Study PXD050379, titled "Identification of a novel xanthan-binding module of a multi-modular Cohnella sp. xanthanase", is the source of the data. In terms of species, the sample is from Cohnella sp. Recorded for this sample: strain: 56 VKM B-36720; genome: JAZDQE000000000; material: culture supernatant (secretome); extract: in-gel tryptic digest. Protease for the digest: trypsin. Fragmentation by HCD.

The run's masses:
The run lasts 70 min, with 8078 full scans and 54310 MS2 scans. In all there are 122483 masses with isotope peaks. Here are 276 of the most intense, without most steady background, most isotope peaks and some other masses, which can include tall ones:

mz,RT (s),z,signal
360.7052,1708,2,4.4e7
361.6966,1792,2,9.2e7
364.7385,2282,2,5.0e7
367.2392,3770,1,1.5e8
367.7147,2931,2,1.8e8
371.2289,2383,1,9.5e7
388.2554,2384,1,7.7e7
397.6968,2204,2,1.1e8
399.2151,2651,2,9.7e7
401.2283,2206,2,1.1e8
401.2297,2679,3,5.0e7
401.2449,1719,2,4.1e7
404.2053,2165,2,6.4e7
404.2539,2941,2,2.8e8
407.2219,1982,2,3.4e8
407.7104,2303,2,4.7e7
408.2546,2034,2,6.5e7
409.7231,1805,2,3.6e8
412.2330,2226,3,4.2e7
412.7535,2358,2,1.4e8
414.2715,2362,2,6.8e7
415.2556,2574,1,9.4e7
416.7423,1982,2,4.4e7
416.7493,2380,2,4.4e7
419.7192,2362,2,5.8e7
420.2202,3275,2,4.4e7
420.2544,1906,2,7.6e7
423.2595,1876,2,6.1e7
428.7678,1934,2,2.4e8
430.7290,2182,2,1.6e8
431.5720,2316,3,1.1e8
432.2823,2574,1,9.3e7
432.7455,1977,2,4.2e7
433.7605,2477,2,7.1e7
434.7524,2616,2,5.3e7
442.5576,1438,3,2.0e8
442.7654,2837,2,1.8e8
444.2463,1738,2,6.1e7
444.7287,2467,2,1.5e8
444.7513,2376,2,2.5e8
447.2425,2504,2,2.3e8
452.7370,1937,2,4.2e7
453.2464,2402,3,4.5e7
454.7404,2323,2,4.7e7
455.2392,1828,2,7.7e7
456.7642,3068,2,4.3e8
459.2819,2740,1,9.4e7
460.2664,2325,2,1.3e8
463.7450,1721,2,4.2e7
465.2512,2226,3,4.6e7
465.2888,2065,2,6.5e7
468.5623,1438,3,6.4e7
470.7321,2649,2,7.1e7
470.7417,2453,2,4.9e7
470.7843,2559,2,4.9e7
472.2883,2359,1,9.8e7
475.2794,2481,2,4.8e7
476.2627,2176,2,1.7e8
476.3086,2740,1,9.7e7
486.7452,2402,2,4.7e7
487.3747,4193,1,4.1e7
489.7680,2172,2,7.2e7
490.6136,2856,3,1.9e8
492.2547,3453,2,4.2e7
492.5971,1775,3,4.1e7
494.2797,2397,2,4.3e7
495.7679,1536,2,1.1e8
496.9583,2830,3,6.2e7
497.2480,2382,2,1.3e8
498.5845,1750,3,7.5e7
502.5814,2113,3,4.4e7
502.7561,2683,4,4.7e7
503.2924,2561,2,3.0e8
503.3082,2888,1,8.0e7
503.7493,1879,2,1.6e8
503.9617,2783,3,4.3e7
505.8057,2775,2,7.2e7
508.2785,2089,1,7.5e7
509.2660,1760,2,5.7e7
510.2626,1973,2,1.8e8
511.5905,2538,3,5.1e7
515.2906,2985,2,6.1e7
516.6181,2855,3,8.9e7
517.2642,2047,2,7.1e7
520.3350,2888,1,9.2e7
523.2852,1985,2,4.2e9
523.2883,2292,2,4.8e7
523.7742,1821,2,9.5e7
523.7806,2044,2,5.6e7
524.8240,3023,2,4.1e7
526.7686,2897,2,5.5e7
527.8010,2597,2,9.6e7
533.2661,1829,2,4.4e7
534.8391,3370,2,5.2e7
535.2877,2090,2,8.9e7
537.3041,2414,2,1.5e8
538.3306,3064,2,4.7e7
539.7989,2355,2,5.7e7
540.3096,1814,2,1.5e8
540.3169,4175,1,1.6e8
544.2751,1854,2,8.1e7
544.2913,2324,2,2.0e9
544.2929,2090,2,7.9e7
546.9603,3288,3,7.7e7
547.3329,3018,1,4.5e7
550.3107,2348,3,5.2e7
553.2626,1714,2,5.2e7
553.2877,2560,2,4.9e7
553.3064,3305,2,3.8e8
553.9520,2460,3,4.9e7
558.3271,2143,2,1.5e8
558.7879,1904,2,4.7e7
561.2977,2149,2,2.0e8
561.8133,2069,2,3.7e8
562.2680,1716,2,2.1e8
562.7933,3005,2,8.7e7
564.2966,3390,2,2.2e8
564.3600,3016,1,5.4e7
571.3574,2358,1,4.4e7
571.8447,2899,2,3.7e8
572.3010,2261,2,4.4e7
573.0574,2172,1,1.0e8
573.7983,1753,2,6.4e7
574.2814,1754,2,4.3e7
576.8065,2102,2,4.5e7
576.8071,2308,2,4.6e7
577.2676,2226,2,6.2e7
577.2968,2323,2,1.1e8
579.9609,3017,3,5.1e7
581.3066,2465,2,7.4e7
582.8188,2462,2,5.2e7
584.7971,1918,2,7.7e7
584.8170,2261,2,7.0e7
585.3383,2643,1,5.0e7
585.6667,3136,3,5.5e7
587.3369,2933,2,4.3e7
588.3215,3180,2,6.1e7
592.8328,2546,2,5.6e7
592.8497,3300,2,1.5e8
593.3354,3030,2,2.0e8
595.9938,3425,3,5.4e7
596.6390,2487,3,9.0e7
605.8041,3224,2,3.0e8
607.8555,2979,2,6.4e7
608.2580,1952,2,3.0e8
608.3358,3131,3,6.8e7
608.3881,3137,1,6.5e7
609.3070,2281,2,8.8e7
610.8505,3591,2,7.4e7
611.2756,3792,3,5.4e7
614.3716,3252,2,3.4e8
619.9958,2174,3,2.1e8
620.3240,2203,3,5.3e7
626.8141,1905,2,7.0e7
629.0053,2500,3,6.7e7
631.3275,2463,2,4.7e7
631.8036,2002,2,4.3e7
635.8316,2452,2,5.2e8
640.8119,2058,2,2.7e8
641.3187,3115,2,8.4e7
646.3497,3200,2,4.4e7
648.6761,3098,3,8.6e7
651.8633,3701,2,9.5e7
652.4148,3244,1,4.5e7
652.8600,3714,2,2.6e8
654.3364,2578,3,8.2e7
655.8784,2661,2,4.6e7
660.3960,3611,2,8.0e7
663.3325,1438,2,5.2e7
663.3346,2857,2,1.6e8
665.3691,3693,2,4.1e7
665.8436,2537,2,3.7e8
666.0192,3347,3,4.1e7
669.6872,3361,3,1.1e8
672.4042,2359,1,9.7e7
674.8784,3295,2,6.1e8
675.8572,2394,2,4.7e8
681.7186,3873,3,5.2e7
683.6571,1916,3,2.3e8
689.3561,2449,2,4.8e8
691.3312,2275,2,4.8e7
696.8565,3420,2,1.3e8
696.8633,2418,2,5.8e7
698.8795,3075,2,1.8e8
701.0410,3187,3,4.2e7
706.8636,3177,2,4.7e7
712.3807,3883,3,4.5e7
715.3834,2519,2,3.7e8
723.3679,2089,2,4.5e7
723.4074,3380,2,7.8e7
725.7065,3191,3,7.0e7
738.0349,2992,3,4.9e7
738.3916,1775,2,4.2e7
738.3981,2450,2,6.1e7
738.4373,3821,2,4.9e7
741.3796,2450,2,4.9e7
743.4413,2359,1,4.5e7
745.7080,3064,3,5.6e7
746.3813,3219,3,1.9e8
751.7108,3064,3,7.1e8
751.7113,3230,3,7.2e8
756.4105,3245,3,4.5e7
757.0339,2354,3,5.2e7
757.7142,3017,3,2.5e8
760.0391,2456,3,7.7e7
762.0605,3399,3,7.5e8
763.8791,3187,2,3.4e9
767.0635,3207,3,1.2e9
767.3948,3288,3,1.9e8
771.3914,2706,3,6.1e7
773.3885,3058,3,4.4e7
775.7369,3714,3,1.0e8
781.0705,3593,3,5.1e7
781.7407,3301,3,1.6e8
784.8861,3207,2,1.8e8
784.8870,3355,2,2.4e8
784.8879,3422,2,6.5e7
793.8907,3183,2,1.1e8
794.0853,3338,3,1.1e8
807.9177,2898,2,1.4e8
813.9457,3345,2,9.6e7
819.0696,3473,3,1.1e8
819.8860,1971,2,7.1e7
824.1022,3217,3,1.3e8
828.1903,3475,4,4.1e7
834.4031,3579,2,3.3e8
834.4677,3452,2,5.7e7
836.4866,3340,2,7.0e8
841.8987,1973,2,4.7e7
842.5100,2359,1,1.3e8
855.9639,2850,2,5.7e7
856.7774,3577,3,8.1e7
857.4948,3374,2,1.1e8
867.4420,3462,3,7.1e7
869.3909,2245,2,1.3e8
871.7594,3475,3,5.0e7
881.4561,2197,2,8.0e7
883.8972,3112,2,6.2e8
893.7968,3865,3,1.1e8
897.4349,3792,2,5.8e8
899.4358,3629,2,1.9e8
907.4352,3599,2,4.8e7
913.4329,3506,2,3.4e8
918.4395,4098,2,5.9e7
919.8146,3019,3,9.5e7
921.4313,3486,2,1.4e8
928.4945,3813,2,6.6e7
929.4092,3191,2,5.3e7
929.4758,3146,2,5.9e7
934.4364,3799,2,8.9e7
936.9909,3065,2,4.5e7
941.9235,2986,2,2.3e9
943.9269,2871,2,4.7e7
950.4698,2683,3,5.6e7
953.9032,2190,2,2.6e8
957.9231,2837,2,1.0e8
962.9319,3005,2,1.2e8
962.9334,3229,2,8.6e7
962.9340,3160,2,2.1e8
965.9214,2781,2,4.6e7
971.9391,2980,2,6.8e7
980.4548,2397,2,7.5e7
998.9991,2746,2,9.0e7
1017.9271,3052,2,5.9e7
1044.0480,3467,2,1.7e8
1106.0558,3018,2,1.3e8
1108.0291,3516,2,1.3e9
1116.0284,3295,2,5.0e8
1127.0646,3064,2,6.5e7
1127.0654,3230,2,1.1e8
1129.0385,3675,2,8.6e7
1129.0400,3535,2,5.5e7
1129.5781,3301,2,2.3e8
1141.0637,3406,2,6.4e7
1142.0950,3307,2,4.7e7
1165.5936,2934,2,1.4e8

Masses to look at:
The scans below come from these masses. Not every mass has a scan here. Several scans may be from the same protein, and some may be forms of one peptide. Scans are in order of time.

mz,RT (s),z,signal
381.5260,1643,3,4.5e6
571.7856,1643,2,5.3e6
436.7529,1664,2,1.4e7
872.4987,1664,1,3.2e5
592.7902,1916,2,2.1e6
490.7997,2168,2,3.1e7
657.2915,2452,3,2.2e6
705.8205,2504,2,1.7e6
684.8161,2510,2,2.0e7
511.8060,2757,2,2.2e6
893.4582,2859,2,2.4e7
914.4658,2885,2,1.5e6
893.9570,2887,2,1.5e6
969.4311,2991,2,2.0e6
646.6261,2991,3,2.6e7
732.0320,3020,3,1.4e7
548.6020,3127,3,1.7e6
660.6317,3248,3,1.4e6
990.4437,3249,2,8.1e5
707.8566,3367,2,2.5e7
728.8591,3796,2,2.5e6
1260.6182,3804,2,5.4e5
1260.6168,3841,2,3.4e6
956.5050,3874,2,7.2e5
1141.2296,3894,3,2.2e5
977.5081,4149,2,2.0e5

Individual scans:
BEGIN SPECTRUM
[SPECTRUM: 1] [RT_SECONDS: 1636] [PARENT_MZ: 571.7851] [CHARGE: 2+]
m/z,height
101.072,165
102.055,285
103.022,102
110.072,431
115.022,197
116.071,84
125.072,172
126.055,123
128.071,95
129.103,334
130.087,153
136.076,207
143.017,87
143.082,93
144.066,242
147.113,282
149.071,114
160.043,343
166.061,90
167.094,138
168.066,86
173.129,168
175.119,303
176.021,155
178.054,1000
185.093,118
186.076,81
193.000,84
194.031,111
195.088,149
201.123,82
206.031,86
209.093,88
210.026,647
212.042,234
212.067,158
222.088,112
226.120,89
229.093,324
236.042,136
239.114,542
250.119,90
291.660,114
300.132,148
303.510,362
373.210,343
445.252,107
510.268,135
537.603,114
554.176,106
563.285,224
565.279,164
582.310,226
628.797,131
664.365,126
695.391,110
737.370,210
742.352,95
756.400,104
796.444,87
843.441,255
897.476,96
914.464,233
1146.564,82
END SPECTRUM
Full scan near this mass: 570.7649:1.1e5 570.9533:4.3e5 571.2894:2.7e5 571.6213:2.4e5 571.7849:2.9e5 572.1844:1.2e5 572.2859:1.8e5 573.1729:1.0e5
Possible peptides: {"NNASFVHPEK": "confident, 99%"}
From: Glycoside hydrolase family 9 protein (KB449_19600, A0ABT6TK39, Cohnella hashimotonis)
What each peak is: 102.06 (imm. E), 110.07 (imm. H), 129.10 (y1-H2O), 130.09 (y1-NH3), 147.11 (y1), 212.07 (b2-NH3), 229.09 (b2), 300.13 (b3), 373.21 (y3), 510.27 (y4), 756.40 (y6), 843.44 (y7), 914.46 (y8)

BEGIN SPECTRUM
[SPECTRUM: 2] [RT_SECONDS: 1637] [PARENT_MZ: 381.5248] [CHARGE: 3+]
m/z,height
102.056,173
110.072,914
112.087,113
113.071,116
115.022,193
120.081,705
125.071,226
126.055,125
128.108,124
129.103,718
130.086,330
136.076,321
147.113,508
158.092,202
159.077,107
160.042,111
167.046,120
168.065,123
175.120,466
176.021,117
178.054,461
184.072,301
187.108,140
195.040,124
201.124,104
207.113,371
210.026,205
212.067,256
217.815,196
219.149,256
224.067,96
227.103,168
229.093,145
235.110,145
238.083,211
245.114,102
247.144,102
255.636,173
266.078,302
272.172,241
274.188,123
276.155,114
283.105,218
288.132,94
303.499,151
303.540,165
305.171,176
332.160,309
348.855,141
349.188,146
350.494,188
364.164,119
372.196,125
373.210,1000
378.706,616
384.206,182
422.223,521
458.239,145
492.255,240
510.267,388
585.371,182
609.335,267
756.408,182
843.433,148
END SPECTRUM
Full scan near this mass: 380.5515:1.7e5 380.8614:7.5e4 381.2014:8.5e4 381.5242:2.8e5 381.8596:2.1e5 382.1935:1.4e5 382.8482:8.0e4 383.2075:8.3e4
Same neutral mass as scan 1, at another charge and at about the same time. Shared peaks include that scan's b2, y1, y3, y4, y6 and y7.
Possible peptides: {"NNASFVHPEK": "confident, 99%"}
From: Glycoside hydrolase family 9 protein (KB449_19600, A0ABT6TK39, Cohnella hashimotonis)
What each peak is: 102.06 (imm. E), 110.07 (imm. H), 120.08 (imm. F), 129.10 (y1-H2O), 130.09 (y1-NH3), 147.11 (y1), 159.08 (int. AS), 187.11 (y3^2), 212.07 (b2-NH3), 219.15 (int. FV-CO), 227.10 (int. PE), 229.09 (b2), 247.14 (int. FV), 255.64 (y4^2), 276.16 (y2), 283.11 (b3-NH3), 305.17 (y5^2), 364.16 (int. HPE), 373.21 (y3), 378.71 (y6^2), 384.21 (int. FVH), 422.22 (y7^2), 492.26 (y4-H2O), 510.27 (y4), 609.34 (y5), 756.41 (y6), 843.43 (y7)

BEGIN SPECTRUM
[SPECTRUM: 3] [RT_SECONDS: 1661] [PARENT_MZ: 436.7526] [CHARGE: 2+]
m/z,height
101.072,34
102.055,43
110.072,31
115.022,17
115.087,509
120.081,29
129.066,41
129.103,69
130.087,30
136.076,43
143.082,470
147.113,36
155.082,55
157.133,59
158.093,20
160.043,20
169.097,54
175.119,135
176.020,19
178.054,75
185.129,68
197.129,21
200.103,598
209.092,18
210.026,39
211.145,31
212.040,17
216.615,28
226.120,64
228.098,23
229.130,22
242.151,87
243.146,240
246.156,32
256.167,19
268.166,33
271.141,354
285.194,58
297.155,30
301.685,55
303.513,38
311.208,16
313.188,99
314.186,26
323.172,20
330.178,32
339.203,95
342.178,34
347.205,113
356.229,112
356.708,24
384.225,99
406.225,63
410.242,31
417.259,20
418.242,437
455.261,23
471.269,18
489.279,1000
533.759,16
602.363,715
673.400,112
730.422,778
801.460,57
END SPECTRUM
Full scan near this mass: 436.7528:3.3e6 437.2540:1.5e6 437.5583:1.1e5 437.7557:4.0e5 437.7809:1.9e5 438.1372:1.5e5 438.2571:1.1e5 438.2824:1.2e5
Possible peptides: {"AAGALAATAR": "confident, 99%"}
From: Glycoside hydrolase family 9 protein (KB449_19600, A0ABT6TK39, Cohnella hashimotonis)
What each peak is: 101.07 (int. AG-CO), 115.09 (a2), 129.07 (int. AG), 143.08 (b2), 157.13 (int. AL-CO), 158.09 (y1-NH3), 175.12 (y1), 185.13 (int. AL), 200.10 (b3), 229.13 (y2-NH3), 242.15 (int. GAL), 243.15 (a4), 246.16 (y2), 256.17 (int. ALA), 271.14 (b4), 301.69 (y6^2), 313.19 (int. AGAL), 330.18 (y3-NH3), 347.21 (y3), 356.23 (a5), 356.71 (y8-H2O^2), 384.23 (b5), 418.24 (y4), 455.26 (b6), 471.27 (y5-H2O), 489.28 (y5), 602.36 (y6), 673.40 (y7), 730.42 (y8), 801.46 (y9)

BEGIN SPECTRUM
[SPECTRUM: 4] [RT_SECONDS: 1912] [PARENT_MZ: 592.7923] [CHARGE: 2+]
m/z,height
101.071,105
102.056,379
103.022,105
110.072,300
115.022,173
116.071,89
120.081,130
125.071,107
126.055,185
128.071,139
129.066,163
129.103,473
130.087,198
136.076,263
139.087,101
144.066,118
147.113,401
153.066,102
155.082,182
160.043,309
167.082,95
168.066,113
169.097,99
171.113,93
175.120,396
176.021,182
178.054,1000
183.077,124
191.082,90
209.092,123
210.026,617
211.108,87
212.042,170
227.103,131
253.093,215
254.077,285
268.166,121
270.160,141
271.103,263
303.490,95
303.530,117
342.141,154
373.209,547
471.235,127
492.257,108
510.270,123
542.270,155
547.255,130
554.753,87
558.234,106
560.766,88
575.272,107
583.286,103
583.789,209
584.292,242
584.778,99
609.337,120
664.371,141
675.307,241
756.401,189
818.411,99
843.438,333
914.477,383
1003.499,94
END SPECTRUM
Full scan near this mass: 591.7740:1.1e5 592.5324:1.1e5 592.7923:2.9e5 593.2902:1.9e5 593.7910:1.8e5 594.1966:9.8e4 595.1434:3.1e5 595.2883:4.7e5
Against scan 1, the neutral mass is about 42.01 Da heavier. Shared peaks include scan 1's y1, y3, y4, y6, y7 and y8. Shifted by that mass: scan 1's b2 to 271.10, b3 to 342.14.
Possible peptides: {"(+42.01)-NNASFVHPEK": "probable, 85%"}
From: Glycoside hydrolase family 9 protein (KB449_19600, A0ABT6TK39, Cohnella hashimotonis)
What each peak is: 102.06 (imm. E), 110.07 (imm. H), 120.08 (imm. F), 129.07 (a1), 129.10 (y1-H2O), 130.09 (y1-NH3), 147.11 (y1), 253.09 (b2-H2O), 254.08 (b2-NH3), 271.10 (b2), 342.14 (b3), 373.21 (y3), 471.24 (int. SFVH), 492.26 (y4-H2O), 510.27 (y4), 558.23 (b5-H2O), 583.79 (prec-H2O^2), 584.29 (prec-H2O^2 isotope), 609.34 (y5), 675.31 (b6), 756.40 (y6), 843.44 (y7), 914.48 (y8)

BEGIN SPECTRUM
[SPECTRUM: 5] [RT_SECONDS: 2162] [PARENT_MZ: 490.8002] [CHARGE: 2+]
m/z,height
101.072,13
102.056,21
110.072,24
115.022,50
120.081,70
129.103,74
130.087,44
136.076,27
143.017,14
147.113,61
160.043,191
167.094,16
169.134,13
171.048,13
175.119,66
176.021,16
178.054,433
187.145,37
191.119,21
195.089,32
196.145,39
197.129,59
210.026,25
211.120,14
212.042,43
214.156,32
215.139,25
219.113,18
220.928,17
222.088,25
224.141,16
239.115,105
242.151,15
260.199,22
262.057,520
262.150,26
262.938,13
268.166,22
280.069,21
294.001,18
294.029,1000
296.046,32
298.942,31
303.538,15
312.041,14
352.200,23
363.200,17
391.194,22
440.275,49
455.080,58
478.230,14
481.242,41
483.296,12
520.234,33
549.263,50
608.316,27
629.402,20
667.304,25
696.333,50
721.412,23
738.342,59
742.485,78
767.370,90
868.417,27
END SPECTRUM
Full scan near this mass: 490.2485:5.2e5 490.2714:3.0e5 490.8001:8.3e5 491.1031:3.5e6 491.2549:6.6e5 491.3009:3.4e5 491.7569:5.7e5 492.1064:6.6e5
Possible peptides: {"THIQQLLK": "probable, 90%"}
From: Glycoside hydrolase family 9 protein (KB449_19600, A0ABT6TK39, Cohnella hashimotonis)
What each peak is: 101.07 (imm. Q), 110.07 (imm. H), 129.10 (y1-H2O), 130.09 (y1-NH3), 147.11 (y1), 211.12 (a2), 239.12 (b2), 260.20 (y2), 352.20 (b3), 440.28 (y7^2), 608.32 (b5), 629.40 (y5), 721.41 (b6), 742.49 (y6)

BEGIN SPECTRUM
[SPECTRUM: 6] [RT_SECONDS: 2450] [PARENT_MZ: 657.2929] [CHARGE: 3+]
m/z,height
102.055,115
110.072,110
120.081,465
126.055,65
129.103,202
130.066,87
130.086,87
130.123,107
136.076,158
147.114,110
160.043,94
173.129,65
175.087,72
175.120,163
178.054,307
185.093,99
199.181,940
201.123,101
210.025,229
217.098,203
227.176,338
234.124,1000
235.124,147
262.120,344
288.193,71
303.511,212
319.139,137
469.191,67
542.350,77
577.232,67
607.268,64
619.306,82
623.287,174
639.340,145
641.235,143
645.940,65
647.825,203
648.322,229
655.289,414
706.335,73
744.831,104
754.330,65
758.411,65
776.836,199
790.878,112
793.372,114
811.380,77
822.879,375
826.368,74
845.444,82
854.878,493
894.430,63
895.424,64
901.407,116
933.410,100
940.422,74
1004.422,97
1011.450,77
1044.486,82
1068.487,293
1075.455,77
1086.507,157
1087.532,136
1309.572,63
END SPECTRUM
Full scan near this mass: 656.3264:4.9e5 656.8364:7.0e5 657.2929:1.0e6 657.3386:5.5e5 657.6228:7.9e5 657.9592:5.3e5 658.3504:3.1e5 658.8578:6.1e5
Possible peptides: {"NFGVNEPHASYLGDM(+15.99)M(+15.99)R": "confident, 99%"}
From: Glycoside hydrolase family 9 protein (KB449_19600, A0ABT6TK39, Cohnella hashimotonis)
What each peak is: 102.06 (imm. E), 110.07 (imm. H), 120.08 (imm. F), 136.08 (imm. Y), 175.12 (y1), 234.12 (a2), 262.12 (b2), 319.14 (b3), 469.19 (y3), 623.29 (y11-CH4SO^2), 641.24 (y5), 655.29 (y11^2), 744.83 (y13-CH4SO^2), 754.33 (y6), 776.84 (y13^2), 822.88 (y15-CH4SO^2), 826.37 (y14^2), 854.88 (y15^2), 940.42 (y8-CH4SO), 1004.42 (y8), 1075.46 (y9), 1309.57 (y11)

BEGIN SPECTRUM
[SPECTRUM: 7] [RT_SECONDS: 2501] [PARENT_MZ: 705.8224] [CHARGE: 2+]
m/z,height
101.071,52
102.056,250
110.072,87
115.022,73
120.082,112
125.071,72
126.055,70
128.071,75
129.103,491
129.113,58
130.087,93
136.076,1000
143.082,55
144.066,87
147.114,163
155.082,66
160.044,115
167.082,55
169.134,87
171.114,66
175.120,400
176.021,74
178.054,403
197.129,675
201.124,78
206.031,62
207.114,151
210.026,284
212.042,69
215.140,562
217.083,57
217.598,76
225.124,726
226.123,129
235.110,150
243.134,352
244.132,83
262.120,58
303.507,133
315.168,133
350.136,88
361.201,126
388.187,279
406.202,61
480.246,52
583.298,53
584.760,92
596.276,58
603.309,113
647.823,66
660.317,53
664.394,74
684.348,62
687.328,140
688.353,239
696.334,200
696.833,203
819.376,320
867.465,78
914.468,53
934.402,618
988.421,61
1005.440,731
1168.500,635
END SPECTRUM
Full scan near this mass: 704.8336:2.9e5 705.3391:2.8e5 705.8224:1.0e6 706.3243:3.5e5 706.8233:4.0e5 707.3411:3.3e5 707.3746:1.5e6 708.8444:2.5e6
Possible peptides: {"(+42.01)-SLYADDTNQWR": "likely, 75%"}
From: Glycoside hydrolase family 9 protein (KB449_19600, A0ABT6TK39, Cohnella hashimotonis), if the peptide is right
What each peak is: 101.07 (imm. Q), 102.06 (a1), 129.11 (imm. R), 136.08 (imm. Y), 175.12 (y1), 207.11 (int. YA-CO), 215.14 (a2), 217.08 (int. DT), 225.12 (b2-H2O), 235.11 (int. YA), 243.13 (b2), 350.14 (int. YAD), 361.20 (y2), 388.19 (b3-H2O), 406.20 (b3), 584.76 (y9^2), 603.31 (y4), 687.33 (y5-NH3), 819.38 (y6), 934.40 (y7), 988.42 (y8-NH3), 1005.44 (y8), 1168.50 (y9)

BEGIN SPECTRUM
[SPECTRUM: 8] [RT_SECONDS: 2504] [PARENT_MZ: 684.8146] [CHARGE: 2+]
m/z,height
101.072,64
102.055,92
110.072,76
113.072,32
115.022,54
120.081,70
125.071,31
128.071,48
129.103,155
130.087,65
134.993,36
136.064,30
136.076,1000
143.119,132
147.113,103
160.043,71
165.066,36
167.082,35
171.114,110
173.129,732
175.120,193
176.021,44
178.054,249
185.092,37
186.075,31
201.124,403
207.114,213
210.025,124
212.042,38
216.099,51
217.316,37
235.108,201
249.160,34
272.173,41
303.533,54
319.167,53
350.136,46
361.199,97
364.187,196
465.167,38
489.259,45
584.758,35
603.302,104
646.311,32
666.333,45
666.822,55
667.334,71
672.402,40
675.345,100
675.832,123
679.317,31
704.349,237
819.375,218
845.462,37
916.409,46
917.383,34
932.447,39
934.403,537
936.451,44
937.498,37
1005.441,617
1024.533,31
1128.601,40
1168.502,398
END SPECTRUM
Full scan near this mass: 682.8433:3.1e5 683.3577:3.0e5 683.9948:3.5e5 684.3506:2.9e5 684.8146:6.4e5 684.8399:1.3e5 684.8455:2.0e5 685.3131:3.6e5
Possible peptides: {"SLYADDTNQWR": "confident, 99%"}
From: Glycoside hydrolase family 9 protein (KB449_19600, A0ABT6TK39, Cohnella hashimotonis)
What each peak is: 101.07 (imm. Q), 136.08 (imm. Y), 173.13 (a2), 175.12 (y1), 201.12 (b2), 207.11 (int. YA-CO), 216.10 (int. TN), 235.11 (int. YA), 350.14 (int. YAD), 361.20 (y2), 364.19 (b3), 489.26 (y3), 584.76 (y9^2), 603.30 (y4), 704.35 (y5), 819.38 (y6), 917.38 (y7-NH3), 934.40 (y7), 1005.44 (y8), 1168.50 (y9)

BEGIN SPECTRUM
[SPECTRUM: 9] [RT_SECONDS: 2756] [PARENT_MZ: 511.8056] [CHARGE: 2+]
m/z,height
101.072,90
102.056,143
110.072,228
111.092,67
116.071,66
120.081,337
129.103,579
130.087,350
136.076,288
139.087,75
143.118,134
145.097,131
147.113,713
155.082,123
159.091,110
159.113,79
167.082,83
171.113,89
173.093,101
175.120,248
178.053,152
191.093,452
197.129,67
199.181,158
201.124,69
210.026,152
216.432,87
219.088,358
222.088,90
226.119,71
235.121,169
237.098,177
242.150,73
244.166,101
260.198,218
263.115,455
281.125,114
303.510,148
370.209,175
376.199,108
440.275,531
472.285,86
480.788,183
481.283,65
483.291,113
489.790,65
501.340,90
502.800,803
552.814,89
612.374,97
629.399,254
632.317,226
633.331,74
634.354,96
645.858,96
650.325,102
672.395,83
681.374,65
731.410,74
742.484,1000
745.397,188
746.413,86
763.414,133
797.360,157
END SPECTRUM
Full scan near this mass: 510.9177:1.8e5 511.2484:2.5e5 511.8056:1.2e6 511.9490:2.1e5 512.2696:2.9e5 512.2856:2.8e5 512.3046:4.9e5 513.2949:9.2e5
Relative to scan 5, the neutral mass is about 42.01 Da heavier. Recurring here: that scan's y1, y2, y5, y6 and y7^2. Moved by the same mass: that scan's b2 to 281.13, b5 to 650.33, b6 to 763.41.
Possible peptides: {"(+42.01)-THIQQLLK": "probable, 90%"}
From: Glycoside hydrolase family 9 protein (KB449_19600, A0ABT6TK39, Cohnella hashimotonis)
What each peak is: 101.07 (imm. Q), 110.07 (imm. H), 116.07 (a1), 129.10 (y1-H2O), 130.09 (y1-NH3), 147.11 (y1), 242.15 (int. IQ), 260.20 (y2), 263.12 (b2-H2O), 281.13 (b2), 370.21 (int. IQQ), 376.20 (b3-H2O), 440.28 (y7^2), 483.29 (int. IQQL), 501.34 (y4), 502.80 (prec-H2O^2), 612.37 (y5-NH3), 629.40 (y5), 632.32 (b5-H2O), 650.33 (b5), 742.48 (y6), 745.40 (b6-H2O), 763.41 (b6)

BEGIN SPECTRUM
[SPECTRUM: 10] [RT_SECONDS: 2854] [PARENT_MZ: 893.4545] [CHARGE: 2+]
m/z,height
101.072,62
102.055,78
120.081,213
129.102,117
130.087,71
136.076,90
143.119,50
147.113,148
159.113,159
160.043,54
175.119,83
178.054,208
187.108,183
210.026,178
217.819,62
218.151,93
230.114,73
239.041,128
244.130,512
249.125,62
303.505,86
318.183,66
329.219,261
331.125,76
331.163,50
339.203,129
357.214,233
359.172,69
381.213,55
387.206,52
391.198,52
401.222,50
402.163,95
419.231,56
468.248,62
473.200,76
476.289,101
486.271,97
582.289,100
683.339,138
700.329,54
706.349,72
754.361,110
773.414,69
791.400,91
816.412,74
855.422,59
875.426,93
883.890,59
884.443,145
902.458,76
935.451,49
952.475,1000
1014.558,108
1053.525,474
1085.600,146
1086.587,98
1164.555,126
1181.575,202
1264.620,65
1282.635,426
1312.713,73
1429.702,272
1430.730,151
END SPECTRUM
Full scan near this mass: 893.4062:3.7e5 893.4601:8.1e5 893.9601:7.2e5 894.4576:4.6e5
Possible peptides: {"SVGLFTQTPTATNSYAK": "confident, 99%"}
From: Glycoside hydrolase family 9 protein (KB449_19600, A0ABT6TK39, Cohnella hashimotonis)
What each peak is: 101.07 (imm. Q), 120.08 (imm. F), 129.10 (y1-H2O), 130.09 (y1-NH3), 136.08 (imm. Y), 147.11 (y1), 159.11 (a2), 187.11 (b2), 218.15 (y2), 230.11 (int. TQ), 244.13 (b3), 249.13 (int. FT), 318.18 (int. GLF), 329.22 (a4), 331.16 (int. TQT), 339.20 (b4-H2O), 357.21 (b4), 381.21 (y3), 419.23 (int. GLFT), 468.25 (y4), 486.27 (b5-H2O), 582.29 (y5), 683.34 (y6), 706.35 (y13-H2O^2), 791.40 (y15-H2O^2), 855.42 (y8), 884.44 (prec-H2O^2), 935.45 (y9-NH3), 952.48 (y9), 1053.53 (y10), 1164.56 (y11-NH3), 1181.58 (y11), 1264.62 (y12-H2O), 1282.64 (y12), 1429.70 (y13)

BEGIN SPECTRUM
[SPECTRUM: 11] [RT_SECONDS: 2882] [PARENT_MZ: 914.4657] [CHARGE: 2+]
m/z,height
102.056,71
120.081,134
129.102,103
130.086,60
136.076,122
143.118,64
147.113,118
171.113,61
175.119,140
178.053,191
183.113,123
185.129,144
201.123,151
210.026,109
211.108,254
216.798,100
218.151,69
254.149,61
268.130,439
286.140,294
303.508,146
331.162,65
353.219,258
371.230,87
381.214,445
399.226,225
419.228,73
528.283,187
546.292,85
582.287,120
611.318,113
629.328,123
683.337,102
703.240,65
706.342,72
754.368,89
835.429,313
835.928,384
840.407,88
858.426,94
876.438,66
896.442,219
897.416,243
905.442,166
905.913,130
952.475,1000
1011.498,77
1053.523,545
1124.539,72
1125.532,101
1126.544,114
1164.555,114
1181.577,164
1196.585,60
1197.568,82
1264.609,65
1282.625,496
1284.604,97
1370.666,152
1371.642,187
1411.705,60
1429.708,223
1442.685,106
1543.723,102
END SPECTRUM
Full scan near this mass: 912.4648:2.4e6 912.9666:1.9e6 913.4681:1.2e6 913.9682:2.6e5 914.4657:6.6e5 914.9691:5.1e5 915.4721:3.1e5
Relative to scan 10, the neutral mass is about 42.02 Da heavier. Recurring here: scan 10's y3, y5, y6, y9, y10, y11, y12 and y13. Moved by the same mass: that scan's b4 to 399.23.
Possible peptides: {"(+42.01)-SVGLFTQTPTATNSYAK": "likely, 65%"}
From: Glycoside hydrolase family 9 protein (KB449_19600, A0ABT6TK39, Cohnella hashimotonis), if the peptide is right
What each peak is: 102.06 (a1), 120.08 (imm. F), 129.10 (y1-H2O), 130.09 (y1-NH3), 136.08 (imm. Y), 143.12 (int. GL-CO), 147.11 (y1), 171.11 (int. GL), 201.12 (a2), 211.11 (b2-H2O), 218.15 (y2), 268.13 (b3-H2O), 286.14 (b3), 331.16 (int. TQT), 371.23 (a4), 381.21 (y3), 399.23 (b4), 419.23 (int. GLFT), 528.28 (b5-H2O), 546.29 (b5), 582.29 (y5), 629.33 (b6-H2O), 683.34 (y6), 706.34 (y13-H2O^2), 754.37 (y7), 858.43 (b8-H2O), 876.44 (b8), 905.44 (prec-H2O^2), 952.48 (y9), 1053.52 (y10), 1164.56 (y11-NH3), 1181.58 (y11), 1264.61 (y12-H2O), 1282.63 (y12), 1411.71 (y13-H2O), 1429.71 (y13)

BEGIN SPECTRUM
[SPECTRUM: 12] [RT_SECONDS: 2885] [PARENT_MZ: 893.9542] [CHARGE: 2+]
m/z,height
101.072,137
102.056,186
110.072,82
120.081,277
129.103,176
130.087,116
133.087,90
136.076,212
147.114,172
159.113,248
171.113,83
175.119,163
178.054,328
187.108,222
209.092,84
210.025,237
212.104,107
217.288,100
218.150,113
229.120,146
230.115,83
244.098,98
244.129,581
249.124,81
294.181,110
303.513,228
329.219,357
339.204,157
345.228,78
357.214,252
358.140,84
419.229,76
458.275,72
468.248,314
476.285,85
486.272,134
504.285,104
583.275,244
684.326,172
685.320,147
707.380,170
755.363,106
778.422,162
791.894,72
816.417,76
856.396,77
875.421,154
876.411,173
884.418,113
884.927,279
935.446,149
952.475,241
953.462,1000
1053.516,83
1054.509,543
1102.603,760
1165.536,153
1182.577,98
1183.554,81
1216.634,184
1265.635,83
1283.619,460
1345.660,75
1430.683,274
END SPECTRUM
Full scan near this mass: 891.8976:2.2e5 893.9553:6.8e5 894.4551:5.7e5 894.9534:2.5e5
Compared with scan 10, this peptide measures about 1.00 Da heavier. The peaks in common include scan 10's b2, b3, b4, y1, y2 and y4. Shifted by that mass: that scan's y5 to 583.28, y6 to 684.33, y9 to 953.46, y10 to 1054.51, y11 to 1182.58.
Possible peptides: {"SVGLFTQTPTATN(+0.98)SYAK": "confident, 99%"}
From: Glycoside hydrolase family 9 protein (KB449_19600, A0ABT6TK39, Cohnella hashimotonis)
What each peak is: 101.07 (imm. Q), 120.08 (imm. F), 129.10 (y1-H2O), 130.09 (y1-NH3), 136.08 (imm. Y), 147.11 (y1), 159.11 (a2), 171.11 (int. GL), 187.11 (b2), 212.10 (int. TQ-H2O), 218.15 (y2), 230.12 (int. TQ), 244.13 (b3), 249.12 (int. FT), 329.22 (a4), 339.20 (b4-H2O), 357.21 (b4), 419.23 (int. GLFT), 468.25 (y4), 486.27 (b5-H2O), 504.29 (b5), 583.28 (y5), 684.33 (y6), 755.36 (y7), 791.89 (y15-H2O^2), 816.42 (b8-H2O), 935.45 (y9-H2O), 953.46 (y9), 1054.51 (y10), 1165.54 (y11-NH3), 1182.58 (y11), 1283.62 (y12), 1430.68 (y13)

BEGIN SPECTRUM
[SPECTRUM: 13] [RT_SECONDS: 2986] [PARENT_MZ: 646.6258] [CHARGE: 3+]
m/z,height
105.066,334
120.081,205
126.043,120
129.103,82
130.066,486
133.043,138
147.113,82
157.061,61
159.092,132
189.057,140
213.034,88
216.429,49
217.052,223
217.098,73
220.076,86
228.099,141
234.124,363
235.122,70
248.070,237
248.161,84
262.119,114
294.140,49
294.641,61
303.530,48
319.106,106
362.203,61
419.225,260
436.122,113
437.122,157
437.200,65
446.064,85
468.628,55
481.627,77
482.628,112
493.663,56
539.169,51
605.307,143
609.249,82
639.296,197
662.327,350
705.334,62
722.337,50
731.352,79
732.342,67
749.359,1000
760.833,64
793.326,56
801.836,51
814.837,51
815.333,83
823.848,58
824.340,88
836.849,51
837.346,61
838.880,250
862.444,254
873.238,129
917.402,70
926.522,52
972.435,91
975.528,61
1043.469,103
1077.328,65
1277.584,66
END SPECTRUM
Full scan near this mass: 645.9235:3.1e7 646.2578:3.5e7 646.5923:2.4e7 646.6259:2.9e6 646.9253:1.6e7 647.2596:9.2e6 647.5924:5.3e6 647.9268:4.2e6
Relative to scan 6, the neutral mass is about 32.00 Da lighter. The peaks in common include that scan's b2. Shifted by that mass: that scan's y3 to 437.20, y6 to 722.34, y8 to 972.44, y9 to 1043.47, y11 to 1277.58.
Possible peptides: {"NFGVNEPHASYLGDMMR": "confident, 99%"}
From: Glycoside hydrolase family 9 protein (KB449_19600, A0ABT6TK39, Cohnella hashimotonis)
What each peak is: 120.08 (imm. F), 234.12 (a2), 262.12 (b2), 437.20 (y3), 609.25 (y5), 639.30 (y11^2), 722.34 (y6), 760.83 (y13^2), 838.88 (y15^2), 972.44 (y8), 1043.47 (y9), 1277.58 (y11)

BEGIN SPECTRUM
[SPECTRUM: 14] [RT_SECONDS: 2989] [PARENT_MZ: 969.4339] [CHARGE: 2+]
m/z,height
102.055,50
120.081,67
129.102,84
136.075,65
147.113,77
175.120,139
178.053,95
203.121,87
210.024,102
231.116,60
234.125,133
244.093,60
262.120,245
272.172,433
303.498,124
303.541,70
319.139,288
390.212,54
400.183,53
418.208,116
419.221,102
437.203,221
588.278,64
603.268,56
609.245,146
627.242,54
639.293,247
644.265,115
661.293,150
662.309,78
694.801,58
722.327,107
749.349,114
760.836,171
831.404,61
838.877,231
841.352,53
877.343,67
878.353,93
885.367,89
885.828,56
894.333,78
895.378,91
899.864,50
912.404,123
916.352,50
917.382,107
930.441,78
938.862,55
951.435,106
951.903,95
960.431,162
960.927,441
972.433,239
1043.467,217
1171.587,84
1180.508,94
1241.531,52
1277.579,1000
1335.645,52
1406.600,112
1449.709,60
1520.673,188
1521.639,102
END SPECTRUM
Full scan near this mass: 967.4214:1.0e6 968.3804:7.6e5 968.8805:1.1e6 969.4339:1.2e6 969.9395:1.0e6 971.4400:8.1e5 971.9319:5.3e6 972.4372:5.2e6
Same neutral mass as scan 13, in a different charge state and at about the same time. Recurring here: that scan's y5, y6, y8, y9, y11, y11^2, y13^2 and y15^2.
Possible peptides: {"NFGVNEPHASYLGDMMR": "confident, 99%"}
From: Glycoside hydrolase family 9 protein (KB449_19600, A0ABT6TK39, Cohnella hashimotonis)
What each peak is: 102.06 (imm. E), 120.08 (imm. F), 136.08 (imm. Y), 175.12 (y1), 234.13 (a2), 244.09 (int. NE), 262.12 (b2), 319.14 (b3), 390.21 (a4), 400.18 (int. GVNE), 418.21 (b4), 437.20 (y3), 609.25 (y5), 639.29 (y11^2), 644.27 (b6-NH3), 661.29 (b6), 694.80 (y12-H2O^2), 722.33 (y6), 760.84 (y13^2), 838.88 (y15^2), 912.40 (y16^2), 960.43 (prec-H2O^2), 960.93 (prec-NH3^2), 972.43 (y8), 1043.47 (y9), 1180.51 (y10), 1277.58 (y11), 1406.60 (y12), 1520.67 (y13)

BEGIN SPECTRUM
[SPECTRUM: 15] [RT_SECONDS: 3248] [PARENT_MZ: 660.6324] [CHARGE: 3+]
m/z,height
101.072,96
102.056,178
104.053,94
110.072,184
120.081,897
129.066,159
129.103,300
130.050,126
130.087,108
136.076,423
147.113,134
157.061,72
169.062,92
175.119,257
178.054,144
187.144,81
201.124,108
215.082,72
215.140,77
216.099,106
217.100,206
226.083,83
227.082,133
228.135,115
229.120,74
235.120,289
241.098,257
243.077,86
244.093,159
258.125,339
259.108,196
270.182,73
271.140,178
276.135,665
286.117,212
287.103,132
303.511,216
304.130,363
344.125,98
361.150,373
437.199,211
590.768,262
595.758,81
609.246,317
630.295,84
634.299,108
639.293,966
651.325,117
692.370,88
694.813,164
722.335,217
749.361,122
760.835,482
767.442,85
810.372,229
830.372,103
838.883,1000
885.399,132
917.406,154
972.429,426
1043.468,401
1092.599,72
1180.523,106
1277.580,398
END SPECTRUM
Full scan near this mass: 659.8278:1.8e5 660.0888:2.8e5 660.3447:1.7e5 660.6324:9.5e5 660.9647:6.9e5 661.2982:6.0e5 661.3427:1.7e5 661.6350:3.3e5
Relative to scan 13, the neutral mass is about 42.02 Da heavier. The peaks in common include scan 13's y5, y6, y8, y9, y11, y11^2, y13^2 and y15^2. Shifted by that mass: scan 13's b2 to 304.13.
Possible peptides: {"(+42.01)-NFGVNEPHASYLGDMMR": "likely, 75%"}
From: Glycoside hydrolase family 9 protein (KB449_19600, A0ABT6TK39, Cohnella hashimotonis), if the peptide is right
What each peak is: 102.06 (imm. E), 104.05 (imm. M), 110.07 (imm. H), 120.08 (imm. F), 129.07 (a1), 136.08 (imm. Y), 157.06 (b1), 175.12 (y1), 216.10 (int. NE-CO), 226.08 (int. NE-H2O), 235.12 (int. PH), 244.09 (int. NE), 271.14 (int. GVN), 276.14 (a2), 286.12 (b2-H2O), 287.10 (b2-NH3), 304.13 (b2), 344.13 (b3-NH3), 361.15 (b3), 437.20 (y3), 590.77 (y10^2), 609.25 (y5), 630.30 (y11-H2O^2), 639.29 (y11^2), 694.81 (y12-H2O^2), 722.34 (y6), 760.84 (y13^2), 810.37 (y14^2), 830.37 (y15-NH3^2), 838.88 (y15^2), 885.40 (y7), 972.43 (y8), 1043.47 (y9), 1180.52 (y10), 1277.58 (y11)

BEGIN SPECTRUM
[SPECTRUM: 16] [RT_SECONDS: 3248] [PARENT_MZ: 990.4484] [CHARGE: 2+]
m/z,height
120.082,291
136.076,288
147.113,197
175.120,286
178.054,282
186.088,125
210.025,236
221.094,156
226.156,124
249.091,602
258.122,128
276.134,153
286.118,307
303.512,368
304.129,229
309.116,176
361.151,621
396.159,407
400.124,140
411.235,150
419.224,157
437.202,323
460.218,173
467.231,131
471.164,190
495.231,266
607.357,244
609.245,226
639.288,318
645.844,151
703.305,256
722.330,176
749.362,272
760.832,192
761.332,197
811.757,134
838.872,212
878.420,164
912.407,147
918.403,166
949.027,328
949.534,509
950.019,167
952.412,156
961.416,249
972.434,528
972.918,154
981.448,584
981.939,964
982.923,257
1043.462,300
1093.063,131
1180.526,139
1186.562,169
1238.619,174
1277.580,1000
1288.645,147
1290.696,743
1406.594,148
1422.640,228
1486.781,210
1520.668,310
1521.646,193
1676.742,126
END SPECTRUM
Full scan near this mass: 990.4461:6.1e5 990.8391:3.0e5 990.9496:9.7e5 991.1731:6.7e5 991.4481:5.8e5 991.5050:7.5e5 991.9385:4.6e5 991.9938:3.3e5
Relative to scan 13, this peptide measures about 42.03 Da heavier. The peaks in common include that scan's y5, y6, y8, y9, y11, y11^2, y13^2 and y15^2.
Possible peptides: {"(+42.01)-NFGVNEPHASYLGDMMR": "probable, 85%"}
From: Glycoside hydrolase family 9 protein (KB449_19600, A0ABT6TK39, Cohnella hashimotonis)
What each peak is: 120.08 (imm. F), 136.08 (imm. Y), 175.12 (y1), 276.13 (a2), 286.12 (b2-H2O), 304.13 (b2), 361.15 (b3), 437.20 (y3), 460.22 (b4), 609.25 (y5), 639.29 (y11^2), 703.31 (b6), 722.33 (y6), 760.83 (y13^2), 761.33 (y13^2 isotope), 838.87 (y15^2), 912.41 (y16^2), 972.43 (y8), 981.45 (prec-H2O^2), 981.94 (prec-NH3^2), 1043.46 (y9), 1180.53 (y10), 1277.58 (y11), 1406.59 (y12), 1520.67 (y13), 1676.74 (y15)

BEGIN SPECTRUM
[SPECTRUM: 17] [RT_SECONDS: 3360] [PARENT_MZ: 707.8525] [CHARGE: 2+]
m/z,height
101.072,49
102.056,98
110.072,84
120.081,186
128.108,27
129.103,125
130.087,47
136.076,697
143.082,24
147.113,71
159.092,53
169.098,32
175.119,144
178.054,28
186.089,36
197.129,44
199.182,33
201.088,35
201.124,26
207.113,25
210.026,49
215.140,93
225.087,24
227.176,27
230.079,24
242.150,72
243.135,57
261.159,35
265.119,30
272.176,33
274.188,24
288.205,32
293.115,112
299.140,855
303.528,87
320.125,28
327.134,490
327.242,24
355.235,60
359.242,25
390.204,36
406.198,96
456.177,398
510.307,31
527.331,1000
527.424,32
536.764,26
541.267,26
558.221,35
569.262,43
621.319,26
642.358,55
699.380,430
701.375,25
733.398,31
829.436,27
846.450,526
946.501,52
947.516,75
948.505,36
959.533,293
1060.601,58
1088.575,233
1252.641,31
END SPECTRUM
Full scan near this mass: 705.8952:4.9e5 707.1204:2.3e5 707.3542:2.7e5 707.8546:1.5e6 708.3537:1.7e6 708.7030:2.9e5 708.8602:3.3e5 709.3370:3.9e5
Possible peptides: {"YYELFGDPAALR": "confident, 99%"}
From: Glycoside hydrolase family 9 protein (KB449_19600, A0ABT6TK39, Cohnella hashimotonis)
What each peak is: 102.06 (imm. E), 120.08 (imm. F), 136.08 (imm. Y), 143.08 (int. AA), 169.10 (int. PA), 175.12 (y1), 215.14 (int. EL-CO), 243.14 (int. EL), 261.16 (int. LF), 265.12 (int. YE-CO), 288.21 (y2), 293.12 (int. YE), 299.14 (a2), 320.13 (int. FGD), 327.13 (b2), 359.24 (y3), 390.20 (int. ELF), 406.20 (int. YEL), 456.18 (b3), 510.31 (y5-NH3), 527.33 (y5), 541.27 (a4), 569.26 (b4), 642.36 (y6), 699.38 (y7), 846.45 (y8), 959.53 (y9), 1088.58 (y10)

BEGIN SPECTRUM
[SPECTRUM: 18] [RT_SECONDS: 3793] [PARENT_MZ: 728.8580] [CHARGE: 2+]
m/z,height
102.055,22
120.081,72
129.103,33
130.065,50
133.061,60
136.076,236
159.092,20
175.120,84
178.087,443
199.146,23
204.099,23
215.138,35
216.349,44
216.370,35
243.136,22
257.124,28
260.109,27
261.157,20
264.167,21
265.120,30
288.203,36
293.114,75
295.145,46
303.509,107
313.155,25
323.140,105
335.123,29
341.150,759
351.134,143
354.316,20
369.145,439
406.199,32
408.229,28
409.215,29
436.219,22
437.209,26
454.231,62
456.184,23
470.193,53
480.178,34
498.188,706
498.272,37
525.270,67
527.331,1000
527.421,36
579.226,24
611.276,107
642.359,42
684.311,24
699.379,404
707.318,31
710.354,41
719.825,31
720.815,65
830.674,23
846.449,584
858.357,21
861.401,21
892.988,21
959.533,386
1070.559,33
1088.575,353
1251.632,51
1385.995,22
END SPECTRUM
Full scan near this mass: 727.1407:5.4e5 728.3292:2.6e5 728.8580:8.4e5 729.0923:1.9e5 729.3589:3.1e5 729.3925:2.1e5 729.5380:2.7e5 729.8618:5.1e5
Relative to scan 17, the neutral mass is about 42.01 Da heavier. The peaks in common include that scan's y1, y2, y5, y6, y7, y8, y9 and y10. Shifted by that mass: scan 17's b2 to 369.15, b3 to 498.19, b4 to 611.28.
Possible peptides: {"(+42.01)-YYELFGDPAALR": "likely, 75%"}
From: Glycoside hydrolase family 9 protein (KB449_19600, A0ABT6TK39, Cohnella hashimotonis), if the peptide is right
What each peak is: 102.06 (imm. E), 120.08 (imm. F), 136.08 (imm. Y), 175.12 (y1), 178.09 (a1), 215.14 (int. EL-CO), 243.14 (int. EL), 265.12 (int. YE-CO), 288.20 (y2), 293.11 (int. YE), 341.15 (a2), 351.13 (b2-H2O), 369.15 (b2), 406.20 (int. YEL), 470.19 (a3), 480.18 (b3-H2O), 498.19 (b3), 527.33 (y5), 611.28 (b4), 642.36 (y6), 699.38 (y7), 846.45 (y8), 959.53 (y9), 1070.56 (y10-H2O), 1088.58 (y10), 1251.63 (y11)

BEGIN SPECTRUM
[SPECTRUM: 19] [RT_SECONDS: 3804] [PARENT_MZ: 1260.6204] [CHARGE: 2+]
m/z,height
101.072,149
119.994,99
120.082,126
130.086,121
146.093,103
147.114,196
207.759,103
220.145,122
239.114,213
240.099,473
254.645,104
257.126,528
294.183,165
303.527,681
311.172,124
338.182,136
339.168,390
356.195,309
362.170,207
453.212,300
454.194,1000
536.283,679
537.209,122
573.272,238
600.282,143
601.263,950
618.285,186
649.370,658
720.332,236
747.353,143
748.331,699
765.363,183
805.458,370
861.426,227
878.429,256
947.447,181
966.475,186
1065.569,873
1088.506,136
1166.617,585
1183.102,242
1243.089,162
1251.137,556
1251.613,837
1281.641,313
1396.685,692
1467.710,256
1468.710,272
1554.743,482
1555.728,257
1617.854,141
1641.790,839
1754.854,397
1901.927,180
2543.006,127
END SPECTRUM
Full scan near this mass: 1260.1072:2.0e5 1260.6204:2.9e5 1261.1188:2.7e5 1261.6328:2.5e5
Possible peptides: {"QQVDFFLSSADDTPYGVLNQFK at M+1": "confident, 99%"}
From: Glycoside hydrolase family 9 protein (KB449_19600, A0ABT6TK39, Cohnella hashimotonis)
What each peak is: 101.07 (a1), 120.08 (imm. F), 130.09 (y1-NH3), 147.11 (y1), 239.11 (b2-H2O), 240.10 (b2-NH3), 257.13 (b2), 294.18 (y2), 338.18 (b3-H2O), 339.17 (b3-NH3), 356.20 (b3), 362.17 (int. VDF), 453.21 (b4-H2O), 454.19 (b4-NH3), 536.28 (y4), 600.28 (b5-H2O), 601.26 (b5-NH3), 618.29 (b5), 649.37 (y5), 747.35 (b6-H2O), 748.33 (b6-NH3), 765.36 (b6), 805.46 (y7), 861.43 (b7-NH3), 878.43 (b7), 947.45 (b8-H2O), 1065.57 (y9), 1166.62 (y10), 1251.61 (prec-NH3^2), 1281.64 (y11), 1396.69 (y12), 1467.71 (y13), 1468.71 (y13 isotope), 1554.74 (y14), 1641.79 (y15), 1754.85 (y16), 1901.93 (y17)

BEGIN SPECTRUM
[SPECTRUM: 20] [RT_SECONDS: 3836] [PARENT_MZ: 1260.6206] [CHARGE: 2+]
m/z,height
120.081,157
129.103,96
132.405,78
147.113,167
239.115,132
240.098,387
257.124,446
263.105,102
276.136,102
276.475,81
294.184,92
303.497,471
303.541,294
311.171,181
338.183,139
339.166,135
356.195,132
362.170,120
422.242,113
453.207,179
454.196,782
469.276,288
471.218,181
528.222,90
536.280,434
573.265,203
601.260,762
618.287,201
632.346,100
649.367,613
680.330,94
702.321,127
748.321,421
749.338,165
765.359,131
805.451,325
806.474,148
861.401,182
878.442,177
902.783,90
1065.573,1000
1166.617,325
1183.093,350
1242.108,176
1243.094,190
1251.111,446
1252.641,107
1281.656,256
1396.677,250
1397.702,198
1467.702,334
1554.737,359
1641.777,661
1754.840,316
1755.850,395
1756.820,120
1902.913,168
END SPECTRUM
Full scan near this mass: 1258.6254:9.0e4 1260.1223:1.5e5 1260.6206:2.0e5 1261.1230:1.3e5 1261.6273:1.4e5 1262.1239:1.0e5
Possible peptides: {"QQVDFFLSSADDTPYGVLNQFK at M+1": "confident, 99%"}
From: Glycoside hydrolase family 9 protein (KB449_19600, A0ABT6TK39, Cohnella hashimotonis)
What each peak is: 120.08 (imm. F), 129.10 (y1-H2O), 147.11 (y1), 239.12 (b2-H2O), 240.10 (b2-NH3), 257.12 (b2), 263.11 (int. DF), 276.14 (int. QF), 294.18 (y2), 338.18 (b3-H2O), 339.17 (b3-NH3), 356.20 (b3), 362.17 (int. VDF), 422.24 (y3), 453.21 (b4-H2O), 454.20 (b4-NH3), 471.22 (b4), 536.28 (y4), 601.26 (b5-NH3), 618.29 (b5), 632.35 (y5-NH3), 649.37 (y5), 748.32 (b6-NH3), 765.36 (b6), 805.45 (y7), 861.40 (b7-NH3), 878.44 (b7), 1065.57 (y9), 1166.62 (y10), 1251.11 (prec-H2O^2), 1281.66 (y11), 1396.68 (y12), 1467.70 (y13), 1554.74 (y14), 1641.78 (y15), 1754.84 (y16), 1755.85 (y16 isotope)

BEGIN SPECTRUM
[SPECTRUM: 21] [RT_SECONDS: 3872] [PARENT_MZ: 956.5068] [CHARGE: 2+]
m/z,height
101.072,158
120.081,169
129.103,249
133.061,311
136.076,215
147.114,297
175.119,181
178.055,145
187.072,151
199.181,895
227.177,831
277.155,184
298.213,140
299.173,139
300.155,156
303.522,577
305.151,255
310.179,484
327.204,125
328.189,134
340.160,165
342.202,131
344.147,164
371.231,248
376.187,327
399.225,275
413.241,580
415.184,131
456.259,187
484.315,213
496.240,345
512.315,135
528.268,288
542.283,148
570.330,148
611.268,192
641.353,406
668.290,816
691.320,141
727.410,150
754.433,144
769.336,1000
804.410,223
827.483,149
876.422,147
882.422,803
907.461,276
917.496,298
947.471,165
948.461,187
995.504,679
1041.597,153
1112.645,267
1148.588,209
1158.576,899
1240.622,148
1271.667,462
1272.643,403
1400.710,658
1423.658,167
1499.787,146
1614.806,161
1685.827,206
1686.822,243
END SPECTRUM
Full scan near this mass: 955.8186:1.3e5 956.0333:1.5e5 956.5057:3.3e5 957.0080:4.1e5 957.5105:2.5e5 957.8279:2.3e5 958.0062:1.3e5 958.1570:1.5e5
Possible peptides: {"LLADVELYLLTGDADYK": "confident, 99%"}
From: Glycoside hydrolase family 9 protein (KB449_19600, A0ABT6TK39, Cohnella hashimotonis)
What each peak is: 129.10 (y1-H2O), 136.08 (imm. Y), 147.11 (y1), 187.07 (int. AD), 199.18 (a2), 227.18 (b2), 277.16 (int. LY), 298.21 (b3), 300.16 (int. LAD), 310.18 (y2), 342.20 (int. VEL), 344.15 (int. DVE), 399.23 (int. LADV), 413.24 (b4), 415.18 (int. ADVE), 484.32 (a5), 496.24 (y4), 512.32 (b5), 611.27 (y5), 641.35 (b6), 668.29 (y6), 754.43 (b7), 769.34 (y7), 882.42 (y8), 917.50 (b8), 995.50 (y9), 1158.58 (y10), 1271.67 (y11), 1400.71 (y12), 1499.79 (y13), 1614.81 (y14), 1685.83 (y15), 1686.82 (y15 isotope)

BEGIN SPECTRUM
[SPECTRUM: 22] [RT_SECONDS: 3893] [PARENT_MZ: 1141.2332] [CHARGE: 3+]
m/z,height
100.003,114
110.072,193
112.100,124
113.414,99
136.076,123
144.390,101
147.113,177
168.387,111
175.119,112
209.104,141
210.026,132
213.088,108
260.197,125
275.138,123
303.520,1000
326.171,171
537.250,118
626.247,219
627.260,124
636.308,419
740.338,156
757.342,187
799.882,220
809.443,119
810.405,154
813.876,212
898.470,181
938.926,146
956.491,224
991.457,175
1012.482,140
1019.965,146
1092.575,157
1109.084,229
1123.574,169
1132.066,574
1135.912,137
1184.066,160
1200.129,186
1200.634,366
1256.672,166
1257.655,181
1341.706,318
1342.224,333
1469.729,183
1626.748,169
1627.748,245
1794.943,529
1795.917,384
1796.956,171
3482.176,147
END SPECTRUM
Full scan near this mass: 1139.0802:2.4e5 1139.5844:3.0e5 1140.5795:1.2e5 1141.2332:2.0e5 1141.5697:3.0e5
Possible peptides: {"HADAAAVKYDNDANGIPDLVDEAVFGSEYLIK at M+1": "probable, 90%"}
From: Glycoside hydrolase family 9 protein (KB449_19600, A0ABT6TK39, Cohnella hashimotonis)
What each peak is: 110.07 (imm. H), 136.08 (imm. Y), 147.11 (y1), 209.10 (b2), 260.20 (y2), 326.17 (int. IPD), 537.25 (b6), 636.31 (b7), 757.34 (b15^2), 809.44 (y7), 813.88 (b16^2), 956.49 (y8), 1469.73 (y13), 1626.75 (b16), 1627.75 (b16 isotope), 1794.94 (y16)

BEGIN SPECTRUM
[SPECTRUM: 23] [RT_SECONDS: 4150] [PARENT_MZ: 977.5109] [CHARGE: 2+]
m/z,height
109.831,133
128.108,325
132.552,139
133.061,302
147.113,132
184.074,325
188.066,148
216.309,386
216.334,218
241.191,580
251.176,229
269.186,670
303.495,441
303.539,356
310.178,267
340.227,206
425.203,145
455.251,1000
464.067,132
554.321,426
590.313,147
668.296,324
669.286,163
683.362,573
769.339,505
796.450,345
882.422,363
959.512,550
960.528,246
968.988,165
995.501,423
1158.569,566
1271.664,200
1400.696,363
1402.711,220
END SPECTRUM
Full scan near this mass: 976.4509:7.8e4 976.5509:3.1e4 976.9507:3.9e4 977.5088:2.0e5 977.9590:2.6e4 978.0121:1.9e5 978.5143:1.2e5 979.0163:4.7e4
Relative to scan 21, the neutral mass is about 42.01 Da heavier. Shared peaks include scan 21's y2, y6, y7, y8, y9, y10, y11 and y12. Shifted by that mass: that scan's b2 to 269.19, b3 to 340.23, b4 to 455.25, b5 to 554.32, b6 to 683.36.
Possible peptides: {"(+42.01)-LLADVELYLLTGDADYK": "probable, 85%"}
From: Glycoside hydrolase family 9 protein (KB449_19600, A0ABT6TK39, Cohnella hashimotonis)
What each peak is: 128.11 (a1), 147.11 (y1), 241.19 (a2), 251.18 (b2-H2O), 269.19 (b2), 310.18 (y2), 340.23 (b3), 425.20 (y3), 455.25 (b4), 554.32 (b5), 668.30 (y6), 683.36 (b6), 769.34 (y7), 796.45 (b7), 882.42 (y8), 959.51 (b8), 968.99 (prec-NH3^2), 995.50 (y9), 1158.57 (y10), 1271.66 (y11), 1400.70 (y12)

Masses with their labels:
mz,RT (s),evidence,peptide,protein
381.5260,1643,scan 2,NNASFVHPEK,Glycoside hydrolase family 9 protein (A0ABT6TK39)
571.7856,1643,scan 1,NNASFVHPEK,Glycoside hydrolase family 9 protein (A0ABT6TK39)
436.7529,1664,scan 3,AAGALAATAR,Glycoside hydrolase family 9 protein (A0ABT6TK39)
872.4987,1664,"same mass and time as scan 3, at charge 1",AAGALAATAR,Glycoside hydrolase family 9 protein (A0ABT6TK39)
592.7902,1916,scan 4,(+42.01)-NNASFVHPEK,Glycoside hydrolase family 9 protein (A0ABT6TK39)
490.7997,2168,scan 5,THIQQLLK,Glycoside hydrolase family 9 protein (A0ABT6TK39)
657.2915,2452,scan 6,NFGVNEPHASYLGDM(+15.99)M(+15.99)R,Glycoside hydrolase family 9 protein (A0ABT6TK39)
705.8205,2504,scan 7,(+42.01)-SLYADDTNQWR (uncertain),"Glycoside hydrolase family 9 protein (A0ABT6TK39), if the peptide is right"
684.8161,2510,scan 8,SLYADDTNQWR,Glycoside hydrolase family 9 protein (A0ABT6TK39)
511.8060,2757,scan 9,(+42.01)-THIQQLLK,Glycoside hydrolase family 9 protein (A0ABT6TK39)
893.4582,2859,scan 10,SVGLFTQTPTATNSYAK,Glycoside hydrolase family 9 protein (A0ABT6TK39)
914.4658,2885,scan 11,(+42.01)-SVGLFTQTPTATNSYAK (uncertain),"Glycoside hydrolase family 9 protein (A0ABT6TK39), if the peptide is right"
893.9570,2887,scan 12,SVGLFTQTPTATN(+0.98)SYAK,Glycoside hydrolase family 9 protein (A0ABT6TK39)
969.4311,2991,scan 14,NFGVNEPHASYLGDMMR,Glycoside hydrolase family 9 protein (A0ABT6TK39)
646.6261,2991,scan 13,NFGVNEPHASYLGDMMR,Glycoside hydrolase family 9 protein (A0ABT6TK39)
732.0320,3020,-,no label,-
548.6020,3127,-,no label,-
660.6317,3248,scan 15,(+42.01)-NFGVNEPHASYLGDMMR (uncertain),"Glycoside hydrolase family 9 protein (A0ABT6TK39), if the peptide is right"
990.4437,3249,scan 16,(+42.01)-NFGVNEPHASYLGDMMR,Glycoside hydrolase family 9 protein (A0ABT6TK39)
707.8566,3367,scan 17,YYELFGDPAALR,Glycoside hydrolase family 9 protein (A0ABT6TK39)
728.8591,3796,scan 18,(+42.01)-YYELFGDPAALR (uncertain),"Glycoside hydrolase family 9 protein (A0ABT6TK39), if the peptide is right"
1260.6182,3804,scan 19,QQVDFFLSSADDTPYGVLNQFK at M+1,Glycoside hydrolase family 9 protein (A0ABT6TK39)
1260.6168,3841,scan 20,QQVDFFLSSADDTPYGVLNQFK at M+1,Glycoside hydrolase family 9 protein (A0ABT6TK39)
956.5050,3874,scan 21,LLADVELYLLTGDADYK,Glycoside hydrolase family 9 protein (A0ABT6TK39)
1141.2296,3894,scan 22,HADAAAVKYDNDANGIPDLVDEAVFGSEYLIK at M+1,Glycoside hydrolase family 9 protein (A0ABT6TK39)
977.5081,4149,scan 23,(+42.01)-LLADVELYLLTGDADYK,Glycoside hydrolase family 9 protein (A0ABT6TK39)

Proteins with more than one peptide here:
- Scans 1, 2, 3, 4, 5, 6, 8, 9, 10, 12, 13, 14, 16, 17, 19, 20, 21, 22 and 23: 10 peptides of Glycoside hydrolase family 9 protein (KB449_19600, A0ABT6TK39, Cohnella hashimotonis). These scans cover residues 489-520, 534-543, 568-577, 636-652, 693-751, 828-838 and 1013-1029 of its 1406 residues. Scans 7, 11, 15 and 18 may belong here too.